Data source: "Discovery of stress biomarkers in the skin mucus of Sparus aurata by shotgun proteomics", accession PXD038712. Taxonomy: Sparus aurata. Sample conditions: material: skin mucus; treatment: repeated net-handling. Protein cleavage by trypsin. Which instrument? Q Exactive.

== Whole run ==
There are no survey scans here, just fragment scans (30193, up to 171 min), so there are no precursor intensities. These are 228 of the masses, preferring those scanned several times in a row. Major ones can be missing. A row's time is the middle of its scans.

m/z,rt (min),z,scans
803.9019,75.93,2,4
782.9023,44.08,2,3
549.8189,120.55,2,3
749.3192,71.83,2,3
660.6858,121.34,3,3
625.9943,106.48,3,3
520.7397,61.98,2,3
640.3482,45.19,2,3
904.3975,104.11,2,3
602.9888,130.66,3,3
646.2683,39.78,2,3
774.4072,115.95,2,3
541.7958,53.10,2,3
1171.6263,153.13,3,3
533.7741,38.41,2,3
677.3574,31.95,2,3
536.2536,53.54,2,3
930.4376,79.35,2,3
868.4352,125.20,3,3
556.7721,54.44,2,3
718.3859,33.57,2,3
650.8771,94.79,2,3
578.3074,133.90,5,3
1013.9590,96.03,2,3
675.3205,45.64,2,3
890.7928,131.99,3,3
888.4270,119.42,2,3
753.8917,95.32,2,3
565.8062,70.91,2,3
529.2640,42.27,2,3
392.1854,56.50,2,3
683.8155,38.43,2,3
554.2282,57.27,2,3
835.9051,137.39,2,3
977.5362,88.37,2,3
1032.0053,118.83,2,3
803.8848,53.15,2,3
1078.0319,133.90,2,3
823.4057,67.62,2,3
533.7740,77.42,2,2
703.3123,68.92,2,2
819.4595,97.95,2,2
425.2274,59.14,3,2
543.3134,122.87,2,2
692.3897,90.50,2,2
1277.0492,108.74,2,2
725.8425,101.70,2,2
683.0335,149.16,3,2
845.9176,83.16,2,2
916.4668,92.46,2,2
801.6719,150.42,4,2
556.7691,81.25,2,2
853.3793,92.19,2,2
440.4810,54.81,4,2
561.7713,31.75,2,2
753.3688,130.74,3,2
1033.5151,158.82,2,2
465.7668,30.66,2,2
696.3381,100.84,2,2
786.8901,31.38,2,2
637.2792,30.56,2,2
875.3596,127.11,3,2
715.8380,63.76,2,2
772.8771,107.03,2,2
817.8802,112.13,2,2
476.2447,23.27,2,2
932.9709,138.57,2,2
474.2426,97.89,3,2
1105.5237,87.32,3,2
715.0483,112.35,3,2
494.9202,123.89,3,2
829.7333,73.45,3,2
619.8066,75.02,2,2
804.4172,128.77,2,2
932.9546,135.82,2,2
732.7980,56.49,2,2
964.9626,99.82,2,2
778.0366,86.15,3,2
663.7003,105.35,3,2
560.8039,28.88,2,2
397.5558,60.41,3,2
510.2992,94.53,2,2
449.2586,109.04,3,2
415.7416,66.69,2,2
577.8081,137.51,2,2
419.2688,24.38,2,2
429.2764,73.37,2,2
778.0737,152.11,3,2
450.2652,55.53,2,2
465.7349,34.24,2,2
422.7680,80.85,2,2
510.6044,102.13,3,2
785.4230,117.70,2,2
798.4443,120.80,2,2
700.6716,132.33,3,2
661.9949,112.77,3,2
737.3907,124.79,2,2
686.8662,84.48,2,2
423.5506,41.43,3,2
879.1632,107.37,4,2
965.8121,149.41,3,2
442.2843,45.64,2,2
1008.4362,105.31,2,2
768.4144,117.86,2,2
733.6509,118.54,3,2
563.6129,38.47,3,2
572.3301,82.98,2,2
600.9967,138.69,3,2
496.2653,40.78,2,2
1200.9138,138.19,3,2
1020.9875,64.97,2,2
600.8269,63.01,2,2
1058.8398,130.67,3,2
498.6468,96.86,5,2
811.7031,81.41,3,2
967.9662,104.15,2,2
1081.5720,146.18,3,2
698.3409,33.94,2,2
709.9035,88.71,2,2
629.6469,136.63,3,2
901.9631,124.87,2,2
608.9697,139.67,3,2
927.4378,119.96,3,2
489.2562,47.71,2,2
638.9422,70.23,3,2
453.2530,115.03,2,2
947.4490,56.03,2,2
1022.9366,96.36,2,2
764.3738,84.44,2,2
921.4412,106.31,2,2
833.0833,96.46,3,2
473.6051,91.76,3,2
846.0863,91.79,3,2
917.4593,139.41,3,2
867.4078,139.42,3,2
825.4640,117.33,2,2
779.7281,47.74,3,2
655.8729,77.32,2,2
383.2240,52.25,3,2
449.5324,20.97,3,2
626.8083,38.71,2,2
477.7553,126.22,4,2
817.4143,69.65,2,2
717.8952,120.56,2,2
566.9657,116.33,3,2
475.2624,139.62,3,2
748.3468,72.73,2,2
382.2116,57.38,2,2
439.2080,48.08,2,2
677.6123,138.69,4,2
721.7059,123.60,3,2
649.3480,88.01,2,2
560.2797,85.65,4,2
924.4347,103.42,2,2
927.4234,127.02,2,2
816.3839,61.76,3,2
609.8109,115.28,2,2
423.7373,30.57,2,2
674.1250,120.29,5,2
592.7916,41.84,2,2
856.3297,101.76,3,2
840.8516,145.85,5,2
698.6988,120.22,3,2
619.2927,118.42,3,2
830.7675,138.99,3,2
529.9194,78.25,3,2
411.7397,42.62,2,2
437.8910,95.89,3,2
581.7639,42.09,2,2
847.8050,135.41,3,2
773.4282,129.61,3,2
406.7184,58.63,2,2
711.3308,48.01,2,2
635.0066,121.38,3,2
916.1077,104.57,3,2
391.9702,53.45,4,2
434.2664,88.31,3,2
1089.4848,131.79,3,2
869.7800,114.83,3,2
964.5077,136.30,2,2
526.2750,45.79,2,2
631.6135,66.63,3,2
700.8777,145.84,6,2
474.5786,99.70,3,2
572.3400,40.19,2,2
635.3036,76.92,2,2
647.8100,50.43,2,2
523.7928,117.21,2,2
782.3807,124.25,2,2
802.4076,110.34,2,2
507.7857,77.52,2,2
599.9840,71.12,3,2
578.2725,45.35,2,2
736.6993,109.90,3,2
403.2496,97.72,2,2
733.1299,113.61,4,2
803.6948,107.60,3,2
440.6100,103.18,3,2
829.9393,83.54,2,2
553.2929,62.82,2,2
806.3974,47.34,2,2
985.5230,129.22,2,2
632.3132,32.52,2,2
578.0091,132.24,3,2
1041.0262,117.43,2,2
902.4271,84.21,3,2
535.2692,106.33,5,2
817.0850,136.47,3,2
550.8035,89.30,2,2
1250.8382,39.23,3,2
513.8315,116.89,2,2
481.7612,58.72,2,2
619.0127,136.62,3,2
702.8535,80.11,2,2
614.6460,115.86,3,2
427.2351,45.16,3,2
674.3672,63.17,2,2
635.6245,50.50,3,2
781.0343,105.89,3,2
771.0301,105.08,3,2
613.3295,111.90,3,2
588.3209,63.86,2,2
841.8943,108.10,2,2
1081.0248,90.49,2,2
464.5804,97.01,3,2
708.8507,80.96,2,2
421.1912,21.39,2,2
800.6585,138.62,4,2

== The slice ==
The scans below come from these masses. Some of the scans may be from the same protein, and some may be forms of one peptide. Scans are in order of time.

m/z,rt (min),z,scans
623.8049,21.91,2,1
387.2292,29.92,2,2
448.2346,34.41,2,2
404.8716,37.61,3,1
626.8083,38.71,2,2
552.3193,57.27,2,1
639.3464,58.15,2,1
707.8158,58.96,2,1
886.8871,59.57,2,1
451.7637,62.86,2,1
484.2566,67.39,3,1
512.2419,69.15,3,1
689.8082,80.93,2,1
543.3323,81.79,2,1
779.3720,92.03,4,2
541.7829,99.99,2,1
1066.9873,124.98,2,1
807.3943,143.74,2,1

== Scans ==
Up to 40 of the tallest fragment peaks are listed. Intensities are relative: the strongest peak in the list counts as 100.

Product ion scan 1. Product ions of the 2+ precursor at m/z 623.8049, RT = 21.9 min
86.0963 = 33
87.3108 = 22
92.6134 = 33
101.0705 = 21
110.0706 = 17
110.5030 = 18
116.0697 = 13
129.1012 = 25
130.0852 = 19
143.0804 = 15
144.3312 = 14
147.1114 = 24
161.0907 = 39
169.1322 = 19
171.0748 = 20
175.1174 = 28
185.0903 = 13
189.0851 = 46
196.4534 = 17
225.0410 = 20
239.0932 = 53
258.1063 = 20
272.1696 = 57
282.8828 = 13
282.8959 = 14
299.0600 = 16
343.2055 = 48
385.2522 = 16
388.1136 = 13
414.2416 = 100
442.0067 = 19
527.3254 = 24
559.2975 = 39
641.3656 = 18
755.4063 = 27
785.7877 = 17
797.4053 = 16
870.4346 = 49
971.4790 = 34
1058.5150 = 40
Match: TSSTDNNIAAPR
ID confidence: very high
Interpreted peaks:
86.0963	Imm-L/I
143.0804	int(AA)
161.0907	a2
171.0748	b2-H2O
175.1174	y1
189.0851	b2
258.1063	b3-H2O
272.1696	y2
343.2055	y3
414.2416	y4
527.3254	y5
641.3656	y6
755.4063	y7
870.4346	y8
971.4790	y9
1058.5150	y10

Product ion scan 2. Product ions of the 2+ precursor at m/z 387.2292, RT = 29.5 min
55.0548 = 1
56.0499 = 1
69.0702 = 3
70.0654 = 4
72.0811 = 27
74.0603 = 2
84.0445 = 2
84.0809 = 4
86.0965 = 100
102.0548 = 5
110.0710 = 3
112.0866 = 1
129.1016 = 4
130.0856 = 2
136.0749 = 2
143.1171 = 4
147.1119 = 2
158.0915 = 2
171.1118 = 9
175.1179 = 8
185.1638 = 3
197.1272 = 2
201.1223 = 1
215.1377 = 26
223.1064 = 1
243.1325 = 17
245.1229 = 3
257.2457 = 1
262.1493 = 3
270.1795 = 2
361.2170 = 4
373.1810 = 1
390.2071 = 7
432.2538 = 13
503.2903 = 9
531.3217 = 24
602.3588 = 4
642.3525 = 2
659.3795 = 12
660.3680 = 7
Match: LEVAVSR
ID confidence: very high
Interpreted peaks:
72.0811	Imm-V
84.0445	Imm-E-H2O
86.0965	Imm-L/I
102.0548	Imm-E
112.0866	Imm-R-NH3
143.1171	int(VA-CO)
158.0915	y1-NH3
171.1118	int(VA)
175.1179	y1
215.1377	a2
243.1325	b2
245.1229	y2-NH3
262.1493	y2
270.1795	int(VAV)
361.2170	y3
432.2538	y4
531.3217	y5
642.3525	y6-H2O
660.3680	y6

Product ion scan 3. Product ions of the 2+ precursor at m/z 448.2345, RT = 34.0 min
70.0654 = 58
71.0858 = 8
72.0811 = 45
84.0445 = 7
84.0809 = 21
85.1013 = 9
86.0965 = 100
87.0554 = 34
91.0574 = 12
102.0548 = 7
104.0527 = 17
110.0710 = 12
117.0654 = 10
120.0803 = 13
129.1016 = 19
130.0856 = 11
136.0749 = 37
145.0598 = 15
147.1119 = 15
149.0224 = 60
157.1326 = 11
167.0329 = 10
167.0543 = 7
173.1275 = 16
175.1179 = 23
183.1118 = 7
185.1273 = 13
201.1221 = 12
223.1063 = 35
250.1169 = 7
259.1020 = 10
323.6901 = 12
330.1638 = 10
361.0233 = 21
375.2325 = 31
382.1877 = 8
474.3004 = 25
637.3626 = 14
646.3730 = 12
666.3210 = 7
Match: SGNYVSLR
ID confidence: very high
Interpreted peaks:
72.0811	Imm-V
86.0965	Imm-L/I
87.0554	Imm-N
117.0654	a2
136.0749	Imm-Y
145.0598	b2
175.1179	y1
259.1020	b3
375.2325	y3
474.3004	y4
637.3626	y5

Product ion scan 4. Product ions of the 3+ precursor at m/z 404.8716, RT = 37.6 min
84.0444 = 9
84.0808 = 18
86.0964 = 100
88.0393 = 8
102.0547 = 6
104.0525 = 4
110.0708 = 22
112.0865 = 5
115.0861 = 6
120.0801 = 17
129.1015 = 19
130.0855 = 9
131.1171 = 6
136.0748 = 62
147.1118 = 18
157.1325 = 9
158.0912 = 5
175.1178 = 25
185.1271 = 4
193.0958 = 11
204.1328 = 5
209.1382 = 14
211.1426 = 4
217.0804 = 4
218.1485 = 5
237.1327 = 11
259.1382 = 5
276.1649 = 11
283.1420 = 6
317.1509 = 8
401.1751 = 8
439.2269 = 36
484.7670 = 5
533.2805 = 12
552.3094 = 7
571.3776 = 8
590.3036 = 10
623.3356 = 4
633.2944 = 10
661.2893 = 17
Match: DERPYIYTR
ID confidence: very high
Interpreted peaks:
84.0444	Imm-E-H2O
86.0964	Imm-L/I
88.0393	a1
102.0547	Imm-E
112.0865	Imm-R-NH3
136.0748	Imm-Y
158.0912	y1-NH3
175.1178	y1
217.0804	a2
259.1382	y2-NH3
276.1649	y2
401.1751	b3
439.2269	y3
484.7670	y7^2
552.3094	y4
633.2944	a5
661.2893	b5

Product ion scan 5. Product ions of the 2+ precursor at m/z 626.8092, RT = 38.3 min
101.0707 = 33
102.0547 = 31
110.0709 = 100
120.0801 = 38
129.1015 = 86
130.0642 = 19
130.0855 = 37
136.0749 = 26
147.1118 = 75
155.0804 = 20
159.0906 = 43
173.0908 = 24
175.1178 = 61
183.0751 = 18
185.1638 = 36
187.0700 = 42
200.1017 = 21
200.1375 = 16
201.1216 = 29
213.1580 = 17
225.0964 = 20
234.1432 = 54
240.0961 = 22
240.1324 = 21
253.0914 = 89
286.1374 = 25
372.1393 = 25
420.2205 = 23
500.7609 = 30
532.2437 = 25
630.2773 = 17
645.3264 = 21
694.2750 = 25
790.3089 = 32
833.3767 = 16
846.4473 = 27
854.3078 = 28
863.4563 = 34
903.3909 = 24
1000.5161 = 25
Match: DHHTTGLAWSK
ID confidence: very high
Interpreted peaks:
110.0709	Imm-H
129.1015	y1-H2O
130.0855	y1-NH3
147.1118	y1
159.0906	Imm-W
225.0964	a2
234.1432	y2
253.0914	b2
372.1393	b3-H2O
420.2205	y3
500.7609	y9^2
833.3767	b8
863.4563	y8
1000.5161	y9

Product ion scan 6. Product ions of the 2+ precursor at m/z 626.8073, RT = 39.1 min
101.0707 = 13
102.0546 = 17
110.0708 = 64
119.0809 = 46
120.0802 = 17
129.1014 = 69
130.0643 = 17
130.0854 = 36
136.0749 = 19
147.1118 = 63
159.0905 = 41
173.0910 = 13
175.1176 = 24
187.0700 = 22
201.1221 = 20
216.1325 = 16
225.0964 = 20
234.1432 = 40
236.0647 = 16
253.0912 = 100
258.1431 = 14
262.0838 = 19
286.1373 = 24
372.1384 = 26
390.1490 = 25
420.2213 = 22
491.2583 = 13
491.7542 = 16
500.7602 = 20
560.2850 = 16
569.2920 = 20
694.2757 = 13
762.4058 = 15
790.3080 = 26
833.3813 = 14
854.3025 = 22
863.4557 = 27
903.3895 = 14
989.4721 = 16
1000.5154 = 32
Same precursor as scan 5. The peaks in common include scan 5's b2, b8, y1, y2, y3, y8, y9 and y9^2.
Match: DHHTTGLAWSK
ID confidence: very high
Interpreted peaks:
110.0708	Imm-H
129.1014	y1-H2O
130.0854	y1-NH3
147.1118	y1
159.0905	Imm-W
216.1325	y2-H2O
225.0964	a2
234.1432	y2
253.0912	b2
372.1384	b3-H2O
390.1490	b3
420.2213	y3
491.2583	y4
491.7542	y9-H2O^2
500.7602	y9^2
560.2850	y10-H2O^2
569.2920	y10^2
762.4058	y7
833.3813	b8
863.4557	y8
1000.5154	y9

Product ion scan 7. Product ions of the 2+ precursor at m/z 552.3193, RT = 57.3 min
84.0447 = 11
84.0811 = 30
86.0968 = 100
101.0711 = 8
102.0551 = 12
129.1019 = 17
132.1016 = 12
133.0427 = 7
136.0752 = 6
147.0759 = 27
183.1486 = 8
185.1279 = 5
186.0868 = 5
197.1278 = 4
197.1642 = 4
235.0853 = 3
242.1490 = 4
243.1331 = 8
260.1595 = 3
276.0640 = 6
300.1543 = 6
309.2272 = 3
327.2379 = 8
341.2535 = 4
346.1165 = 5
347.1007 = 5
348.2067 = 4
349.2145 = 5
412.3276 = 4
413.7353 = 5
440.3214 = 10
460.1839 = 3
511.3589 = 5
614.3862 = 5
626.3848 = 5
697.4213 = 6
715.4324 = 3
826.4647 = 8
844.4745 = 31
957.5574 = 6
Match: KLVTTATEIAG
ID confidence: very high
Interpreted peaks:
84.0447	Imm-E-H2O
84.0811	Imm-K-NH3
86.0968	Imm-L/I
102.0551	Imm-E
147.0759	y2
185.1279	int(IA)
242.1490	y3-H2O
243.1331	int(EI)
260.1595	y3
341.2535	b3
349.2145	b7-H2O^2
413.7353	b8-H2O^2
614.3862	b6
697.4213	b7-H2O
715.4324	b7
826.4647	b8-H2O
844.4745	b8
957.5574	b9
Probably mixed in: KVVIADC(cam)GQL, 2+, precursor 551.80. Ions: y1 132.1016, b3 327.2379, b4 440.3214, b5 511.3589, b6 626.3848

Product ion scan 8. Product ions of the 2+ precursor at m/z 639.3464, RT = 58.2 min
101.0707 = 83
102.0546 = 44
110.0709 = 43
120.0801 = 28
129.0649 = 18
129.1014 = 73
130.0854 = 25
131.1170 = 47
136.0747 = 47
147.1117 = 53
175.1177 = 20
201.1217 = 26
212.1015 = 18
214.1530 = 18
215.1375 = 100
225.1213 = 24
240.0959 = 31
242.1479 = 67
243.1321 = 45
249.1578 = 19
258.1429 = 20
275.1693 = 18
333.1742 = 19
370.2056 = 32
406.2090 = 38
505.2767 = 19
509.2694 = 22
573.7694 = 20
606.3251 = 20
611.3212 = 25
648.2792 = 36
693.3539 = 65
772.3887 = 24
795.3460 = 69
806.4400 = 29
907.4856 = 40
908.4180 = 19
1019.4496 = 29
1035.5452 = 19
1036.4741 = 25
Match: LEQTLSTVMQK
ID confidence: high
Interpreted peaks:
101.0707	Imm-Q
102.0546	Imm-E
129.1014	y1-H2O
130.0854	y1-NH3
147.1117	y1
215.1375	a2
225.1213	b2-H2O
243.1321	b2
258.1429	y2-NH3
275.1693	y2
406.2090	y3
505.2767	y4
509.2694	y9-H2O^2
606.3251	y5
693.3539	y6
806.4400	y7
907.4856	y8
1035.5452	y9
Probably mixed in: IQQIFGEEADK, 2+, precursor 639.32. Ions: b2 242.1479, y3 333.1742, b3 370.2056, y6 648.2792, y7 795.3460

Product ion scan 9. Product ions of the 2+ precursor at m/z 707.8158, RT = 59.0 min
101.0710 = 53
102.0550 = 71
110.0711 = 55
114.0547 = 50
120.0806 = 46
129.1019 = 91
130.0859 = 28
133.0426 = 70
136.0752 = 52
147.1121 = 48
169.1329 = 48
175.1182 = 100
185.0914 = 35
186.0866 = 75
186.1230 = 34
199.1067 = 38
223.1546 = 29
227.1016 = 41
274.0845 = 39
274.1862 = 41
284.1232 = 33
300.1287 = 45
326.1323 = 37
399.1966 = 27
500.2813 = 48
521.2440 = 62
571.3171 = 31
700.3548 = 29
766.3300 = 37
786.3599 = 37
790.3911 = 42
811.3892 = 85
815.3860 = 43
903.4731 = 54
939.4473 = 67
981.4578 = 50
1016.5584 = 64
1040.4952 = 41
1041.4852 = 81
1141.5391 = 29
Match: (ac)-AC(cam)TTQSASEYVR
ID confidence: very high
Interpreted peaks:
101.0710	Imm-Q
102.0550	Imm-E
114.0547	b1
133.0426	Imm-C(cam)
136.0752	Imm-Y
175.1182	y1
274.0845	b2
274.1862	y2
811.3892	y7
939.4473	y8
1040.4952	y9
1141.5391	y10

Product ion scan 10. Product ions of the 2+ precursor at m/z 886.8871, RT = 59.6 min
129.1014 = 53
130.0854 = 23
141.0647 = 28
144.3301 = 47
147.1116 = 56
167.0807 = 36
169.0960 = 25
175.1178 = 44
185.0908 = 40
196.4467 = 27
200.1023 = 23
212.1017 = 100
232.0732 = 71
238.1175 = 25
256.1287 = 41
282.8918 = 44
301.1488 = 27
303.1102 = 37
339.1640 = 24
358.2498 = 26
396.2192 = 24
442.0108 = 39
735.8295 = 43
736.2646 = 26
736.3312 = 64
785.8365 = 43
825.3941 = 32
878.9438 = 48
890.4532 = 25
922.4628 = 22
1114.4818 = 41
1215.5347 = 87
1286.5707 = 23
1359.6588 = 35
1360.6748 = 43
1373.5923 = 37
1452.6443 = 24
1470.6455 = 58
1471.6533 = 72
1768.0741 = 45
Match: AC(cam)APSATSSDSEDSFLK
ID confidence: very high
Interpreted peaks:
129.1014	y1-H2O
130.0854	y1-NH3
147.1116	y1
232.0732	b2
238.1175	int(APS-H2O)
256.1287	int(APS)
303.1102	b3
735.8295	y14^2
736.3312	y14^2 M+1
825.3941	y7
1114.4818	y10
1215.5347	y11
1286.5707	y12
1373.5923	y13
1452.6443	y14-H2O
1470.6455	y14
1471.6533	y14 M+1

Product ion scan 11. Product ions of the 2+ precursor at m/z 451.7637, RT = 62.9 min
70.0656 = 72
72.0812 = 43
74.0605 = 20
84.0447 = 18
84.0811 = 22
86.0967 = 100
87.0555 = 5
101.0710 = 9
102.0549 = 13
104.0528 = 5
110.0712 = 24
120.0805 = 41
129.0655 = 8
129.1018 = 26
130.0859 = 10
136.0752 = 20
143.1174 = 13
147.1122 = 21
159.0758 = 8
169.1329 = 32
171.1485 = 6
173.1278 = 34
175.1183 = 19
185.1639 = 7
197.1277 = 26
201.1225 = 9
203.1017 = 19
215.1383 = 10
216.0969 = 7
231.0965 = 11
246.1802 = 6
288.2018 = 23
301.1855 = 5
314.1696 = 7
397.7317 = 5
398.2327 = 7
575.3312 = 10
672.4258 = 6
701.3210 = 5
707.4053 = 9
Match: TELAELVK
ID confidence: high
Interpreted peaks:
72.0812	Imm-V
74.0605	a1
84.0447	Imm-E-H2O
84.0811	Imm-K-NH3
86.0967	Imm-L/I
102.0549	Imm-E
129.1018	y1-H2O
130.0859	y1-NH3
147.1122	y1
203.1017	a2
231.0965	b2
246.1802	y2
314.1696	int(ELA)
672.4258	y6

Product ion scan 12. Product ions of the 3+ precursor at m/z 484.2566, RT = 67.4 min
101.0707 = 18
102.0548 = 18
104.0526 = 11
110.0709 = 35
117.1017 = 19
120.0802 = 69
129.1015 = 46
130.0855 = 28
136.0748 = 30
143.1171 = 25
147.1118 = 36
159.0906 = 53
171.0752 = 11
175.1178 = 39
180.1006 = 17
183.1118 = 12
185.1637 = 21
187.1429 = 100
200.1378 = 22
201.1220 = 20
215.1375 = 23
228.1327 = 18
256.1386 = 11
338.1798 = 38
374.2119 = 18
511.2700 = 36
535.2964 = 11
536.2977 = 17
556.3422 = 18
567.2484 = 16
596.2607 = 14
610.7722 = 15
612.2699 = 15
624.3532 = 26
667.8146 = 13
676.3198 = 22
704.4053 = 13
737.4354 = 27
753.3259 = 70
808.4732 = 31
Match: VQDNWALIHAQR
ID confidence: very high
Interpreted peaks:
101.0707	Imm-Q
110.0709	Imm-H
159.0906	Imm-W
175.1178	y1
200.1378	a2
228.1327	b2
256.1386	y4^2
374.2119	y3
511.2700	y4
624.3532	y5
737.4354	y6
808.4732	y7

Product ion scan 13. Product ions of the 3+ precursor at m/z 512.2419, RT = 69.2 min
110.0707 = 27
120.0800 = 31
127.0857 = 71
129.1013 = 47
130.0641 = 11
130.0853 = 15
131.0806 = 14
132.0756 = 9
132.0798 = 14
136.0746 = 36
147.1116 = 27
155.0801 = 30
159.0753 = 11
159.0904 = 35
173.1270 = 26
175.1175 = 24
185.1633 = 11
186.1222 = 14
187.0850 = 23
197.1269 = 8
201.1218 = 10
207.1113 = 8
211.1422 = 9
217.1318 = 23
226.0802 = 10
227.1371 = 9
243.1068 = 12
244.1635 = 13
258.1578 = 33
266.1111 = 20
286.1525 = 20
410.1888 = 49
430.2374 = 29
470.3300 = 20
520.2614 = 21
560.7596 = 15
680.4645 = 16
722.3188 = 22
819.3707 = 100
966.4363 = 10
Match: VWEGPFPSDGC(cam)KR
ID confidence: very high
Interpreted peaks:
120.0800	Imm-F
159.0904	Imm-W
175.1175	y1
258.1578	a2
286.1525	b2
410.1888	y7^2
520.2614	y4
560.7596	y10^2
722.3188	y6
819.3707	y7
966.4363	y8

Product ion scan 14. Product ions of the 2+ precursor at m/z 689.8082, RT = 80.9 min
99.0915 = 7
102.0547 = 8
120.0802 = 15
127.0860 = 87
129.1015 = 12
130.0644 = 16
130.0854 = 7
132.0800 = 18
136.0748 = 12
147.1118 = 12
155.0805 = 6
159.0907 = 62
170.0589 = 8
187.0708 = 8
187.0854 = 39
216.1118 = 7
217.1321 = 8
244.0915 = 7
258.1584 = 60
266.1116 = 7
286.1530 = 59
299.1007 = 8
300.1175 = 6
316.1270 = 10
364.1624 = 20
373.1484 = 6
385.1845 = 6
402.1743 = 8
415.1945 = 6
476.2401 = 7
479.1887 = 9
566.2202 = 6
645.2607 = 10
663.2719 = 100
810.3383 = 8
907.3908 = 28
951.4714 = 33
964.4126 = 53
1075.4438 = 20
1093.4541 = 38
Against scan 13, the neutral mass is about 156.10 Da lighter. Recurring here: scan 13's b2. Moved by the same mass: scan 13's y4 to 364.1624 (y3 here), y6 to 566.2202 (y5 here), y7 to 663.2719 (y6 here), y8 to 810.3383 (y7 here).
Match: VWEGPFPSDGC(cam)K
ID confidence: very high
Interpreted peaks:
102.0547	Imm-E
120.0802	Imm-F
127.0860	int(GP-CO)
129.1015	y1-H2O
130.0854	y1-NH3
147.1118	y1
155.0805	int(GP)
159.0907	Imm-W
187.0708	int(EG)
258.1584	a2
286.1530	b2
300.1175	int(PSD)
316.1270	int(WE)
364.1624	y3
373.1484	int(WEG)
415.1945	b3
479.1887	y4
566.2202	y5
645.2607	y6-H2O
663.2719	y6
810.3383	y7
907.3908	y8
964.4126	y9
1075.4438	y10-H2O
1093.4541	y10

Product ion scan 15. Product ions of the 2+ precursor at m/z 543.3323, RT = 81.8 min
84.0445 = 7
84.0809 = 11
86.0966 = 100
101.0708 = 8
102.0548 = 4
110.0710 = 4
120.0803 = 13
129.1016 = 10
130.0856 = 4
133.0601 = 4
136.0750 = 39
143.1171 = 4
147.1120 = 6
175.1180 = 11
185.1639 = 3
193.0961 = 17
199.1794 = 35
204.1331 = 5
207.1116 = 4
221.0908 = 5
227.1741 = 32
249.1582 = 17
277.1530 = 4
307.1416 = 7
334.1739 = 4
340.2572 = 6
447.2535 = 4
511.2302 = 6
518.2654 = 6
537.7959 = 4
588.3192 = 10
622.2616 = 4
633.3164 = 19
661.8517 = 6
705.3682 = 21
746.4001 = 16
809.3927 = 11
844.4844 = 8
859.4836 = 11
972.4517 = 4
Match: LLIIGESGVGK
ID confidence: moderate
Other possibilities: ILIIGESGVGK [very low]
Interpreted peaks under the best match:
84.0445	Imm-E-H2O
84.0809	Imm-K-NH3
86.0966	Imm-L/I
102.0548	Imm-E
129.1016	y1-H2O
130.0856	y1-NH3
147.1120	y1
199.1794	a2
204.1331	y2
227.1741	b2
340.2572	b3
447.2535	y5
633.3164	y7
746.4001	y8
859.4836	y9
Probably mixed in: IYGIQGFC(cam)K, 2+, precursor 543.28. Ions: b2 277.1530, y2 307.1416, b3 334.1739, y4 511.2302, y7 809.3927, y8 972.4517

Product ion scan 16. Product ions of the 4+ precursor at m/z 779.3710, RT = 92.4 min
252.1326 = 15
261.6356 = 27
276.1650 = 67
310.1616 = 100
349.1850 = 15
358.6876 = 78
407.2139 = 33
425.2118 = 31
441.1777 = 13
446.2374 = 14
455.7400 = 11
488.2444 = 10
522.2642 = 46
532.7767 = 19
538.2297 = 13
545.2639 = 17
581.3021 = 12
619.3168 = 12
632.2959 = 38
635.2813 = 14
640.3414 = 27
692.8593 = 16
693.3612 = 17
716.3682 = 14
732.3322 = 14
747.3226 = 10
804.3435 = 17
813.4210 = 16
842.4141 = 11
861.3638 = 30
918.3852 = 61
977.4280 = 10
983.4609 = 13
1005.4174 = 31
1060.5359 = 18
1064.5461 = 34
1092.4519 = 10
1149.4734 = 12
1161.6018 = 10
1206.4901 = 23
Match: APAGGAPPPPPPGPPPPPMDLGGSSGGGDSGPDTR
ID confidence: high
Interpreted peaks:
252.1326	int(PPG)
276.1650	y2
349.1850	int(PPPG)
425.2118	b6
441.1777	int(PPMD)
446.2374	int(PPPPG)
488.2444	y4
522.2642	b7
538.2297	int(PPPMD)
545.2639	y5
619.3168	b8
632.2959	y6
635.2813	int(PPPPMD)
716.3682	b9
747.3226	y7
804.3435	y8
813.4210	b10
861.3638	y9
918.3852	y10
977.4280	y21^2
1005.4174	y11
1064.5461	b13
1092.4519	y12
1149.4734	y13
1161.6018	b14
1206.4901	y14

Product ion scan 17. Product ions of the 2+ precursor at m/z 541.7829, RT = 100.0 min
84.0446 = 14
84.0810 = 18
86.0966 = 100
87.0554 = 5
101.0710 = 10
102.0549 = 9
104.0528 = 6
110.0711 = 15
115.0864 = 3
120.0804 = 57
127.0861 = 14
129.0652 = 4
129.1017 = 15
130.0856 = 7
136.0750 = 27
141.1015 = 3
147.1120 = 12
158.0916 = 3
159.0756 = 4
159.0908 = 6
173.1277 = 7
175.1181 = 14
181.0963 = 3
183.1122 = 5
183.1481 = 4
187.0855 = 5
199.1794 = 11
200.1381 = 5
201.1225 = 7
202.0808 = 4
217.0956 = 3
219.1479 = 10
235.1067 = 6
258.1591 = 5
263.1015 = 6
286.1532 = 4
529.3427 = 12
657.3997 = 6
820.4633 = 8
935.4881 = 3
Match: FDYQGLLAR
ID confidence: very high
Interpreted peaks:
84.0446	Imm-Q-NH3
86.0966	Imm-L/I
101.0710	Imm-Q
120.0804	Imm-F
136.0750	Imm-Y
158.0916	y1-NH3
175.1181	y1
235.1067	a2
263.1015	b2
529.3427	y5
657.3997	y6
820.4633	y7
935.4881	y8

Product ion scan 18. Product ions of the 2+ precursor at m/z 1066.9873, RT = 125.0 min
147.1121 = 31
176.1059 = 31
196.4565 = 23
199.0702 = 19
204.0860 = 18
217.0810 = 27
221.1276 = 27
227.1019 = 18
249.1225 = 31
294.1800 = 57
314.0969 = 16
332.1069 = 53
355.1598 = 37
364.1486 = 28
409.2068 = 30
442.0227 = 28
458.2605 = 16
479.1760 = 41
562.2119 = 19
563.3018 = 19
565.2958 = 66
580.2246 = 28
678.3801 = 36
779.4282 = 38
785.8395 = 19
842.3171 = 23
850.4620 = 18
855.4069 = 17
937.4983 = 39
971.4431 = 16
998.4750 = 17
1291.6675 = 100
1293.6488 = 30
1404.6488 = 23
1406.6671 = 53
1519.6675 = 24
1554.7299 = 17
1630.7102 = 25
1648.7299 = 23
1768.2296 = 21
Match: FTDDTFDPEQSATIGVDFK
ID confidence: very high
Interpreted peaks:
147.1121	y1
199.0702	int(TD-H2O)
217.0810	int(TD)
221.1276	a2
227.1019	int(PE)
249.1225	b2
294.1800	y2
314.0969	int(TDD-H2O)
332.1069	int(TDD)
355.1598	int(PEQ)
364.1486	b3
409.2068	y3
479.1760	b4
562.2119	b5-H2O
565.2958	y5
580.2246	b5
678.3801	y6
779.4282	y7
842.3171	b7
850.4620	y8
937.4983	y9
1406.6671	y13

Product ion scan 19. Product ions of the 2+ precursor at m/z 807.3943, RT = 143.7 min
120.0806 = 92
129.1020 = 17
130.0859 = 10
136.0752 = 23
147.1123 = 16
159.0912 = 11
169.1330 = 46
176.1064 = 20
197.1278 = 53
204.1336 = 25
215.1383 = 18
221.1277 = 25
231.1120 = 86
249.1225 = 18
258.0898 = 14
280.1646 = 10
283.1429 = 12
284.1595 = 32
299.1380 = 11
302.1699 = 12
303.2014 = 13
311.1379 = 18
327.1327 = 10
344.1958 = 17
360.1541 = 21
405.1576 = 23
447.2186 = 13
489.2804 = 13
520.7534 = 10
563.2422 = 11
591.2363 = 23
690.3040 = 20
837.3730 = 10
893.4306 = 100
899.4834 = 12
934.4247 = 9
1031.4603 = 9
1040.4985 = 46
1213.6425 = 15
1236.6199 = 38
Match: FTEPVFPC(cam)FWVGK
ID confidence: very high
Interpreted peaks:
120.0806	Imm-F
129.1020	y1-H2O
130.0859	y1-NH3
147.1123	y1
159.0912	Imm-W
169.1330	int(PV-CO)
197.1278	int(PV)
204.1336	y2
221.1277	a2
231.1120	b2-H2O
249.1225	b2
258.0898	int(PC(cam))
303.2014	y3
344.1958	int(PVF)
360.1541	b3-H2O
405.1576	int(FPC(cam))
447.2186	y7^2
489.2804	y4
520.7534	y8^2
591.2363	int(PC(cam)FW)
690.3040	int(PC(cam)FWV)
893.4306	y7
1040.4985	y8
1236.6199	y10

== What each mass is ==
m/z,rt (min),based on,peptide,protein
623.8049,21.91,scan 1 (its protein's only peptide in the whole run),TSSTDNNIAAPR,CAMK1D (rests on one peptide)
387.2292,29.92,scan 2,LEVAVSR,CAP1
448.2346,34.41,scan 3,SGNYVSLR,B30.2/SPRY domain-containing protein (A0A671Y6K9)
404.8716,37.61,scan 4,DERPYIYTR,cpdp
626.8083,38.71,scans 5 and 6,DHHTTGLAWSK,CAP1
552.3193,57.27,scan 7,KLVTTATEIAG,CAP1
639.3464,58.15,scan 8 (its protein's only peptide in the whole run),LEQTLSTVMQK,C1q domain-containing protein (A0A671VS32) (rests on one peptide)
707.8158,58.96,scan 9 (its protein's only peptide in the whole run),(ac)-AC(cam)TTQSASEYVR,CARD domain-containing protein (A0A671Z0Y8) (rests on one peptide)
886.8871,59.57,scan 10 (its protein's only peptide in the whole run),AC(cam)APSATSSDSEDSFLK,SBF2 (rests on one peptide)
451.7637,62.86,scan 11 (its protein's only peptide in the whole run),TELAELVK,Serine/threonine-protein kinase ppk4-like (A0A671YUU1) (rests on one peptide)
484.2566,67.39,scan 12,VQDNWALIHAQR,cpdp
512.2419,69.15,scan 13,VWEGPFPSDGC(cam)KR,B30.2/SPRY domain-containing protein (A0A671Y6K9)
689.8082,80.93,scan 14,VWEGPFPSDGC(cam)K,B30.2/SPRY domain-containing protein (A0A671Y6K9)
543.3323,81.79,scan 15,LLIIGESGVGK (I or L uncertain),RAB18
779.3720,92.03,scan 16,APAGGAPPPPPPGPPPPPMDLGGSSGGGDSGPDTR,CAP1
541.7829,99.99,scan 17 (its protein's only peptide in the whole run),FDYQGLLAR,UBE2Z (rests on one peptide)
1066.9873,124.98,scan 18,FTDDTFDPEQSATIGVDFK,RAB18
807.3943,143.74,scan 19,FTEPVFPC(cam)FWVGK,B30.2/SPRY domain-containing protein (A0A671Y6K9)

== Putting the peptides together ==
- Scans 2, 5, 6, 7 and 16: 4 peptides of Adenylyl cyclase-associated protein (CAP1, A0A671U7N5). These scans cover residues 11-17, 199-209, 223-257 and 467-477 of its 477 residues.
- Scans 3, 13, 14 and 19: 4 peptides of B30.2/SPRY domain-containing protein (LOC115570588, A0A671Y6K9). These scans cover residues 725-737 and 769-789 of its 792 residues.
- Scans 4 and 12: 2 peptides of Deoxyribodipyrimidine photo-lyase (cpdp, A0A671ULS9). These scans cover residues 122-133 and 420-428 of its 547 residues.
- Scans 15 and 18: 2 peptides of small monomeric GTPase (RAB18, A0A671V167). These scans cover residues 11-21 and 28-46 of its 205 residues.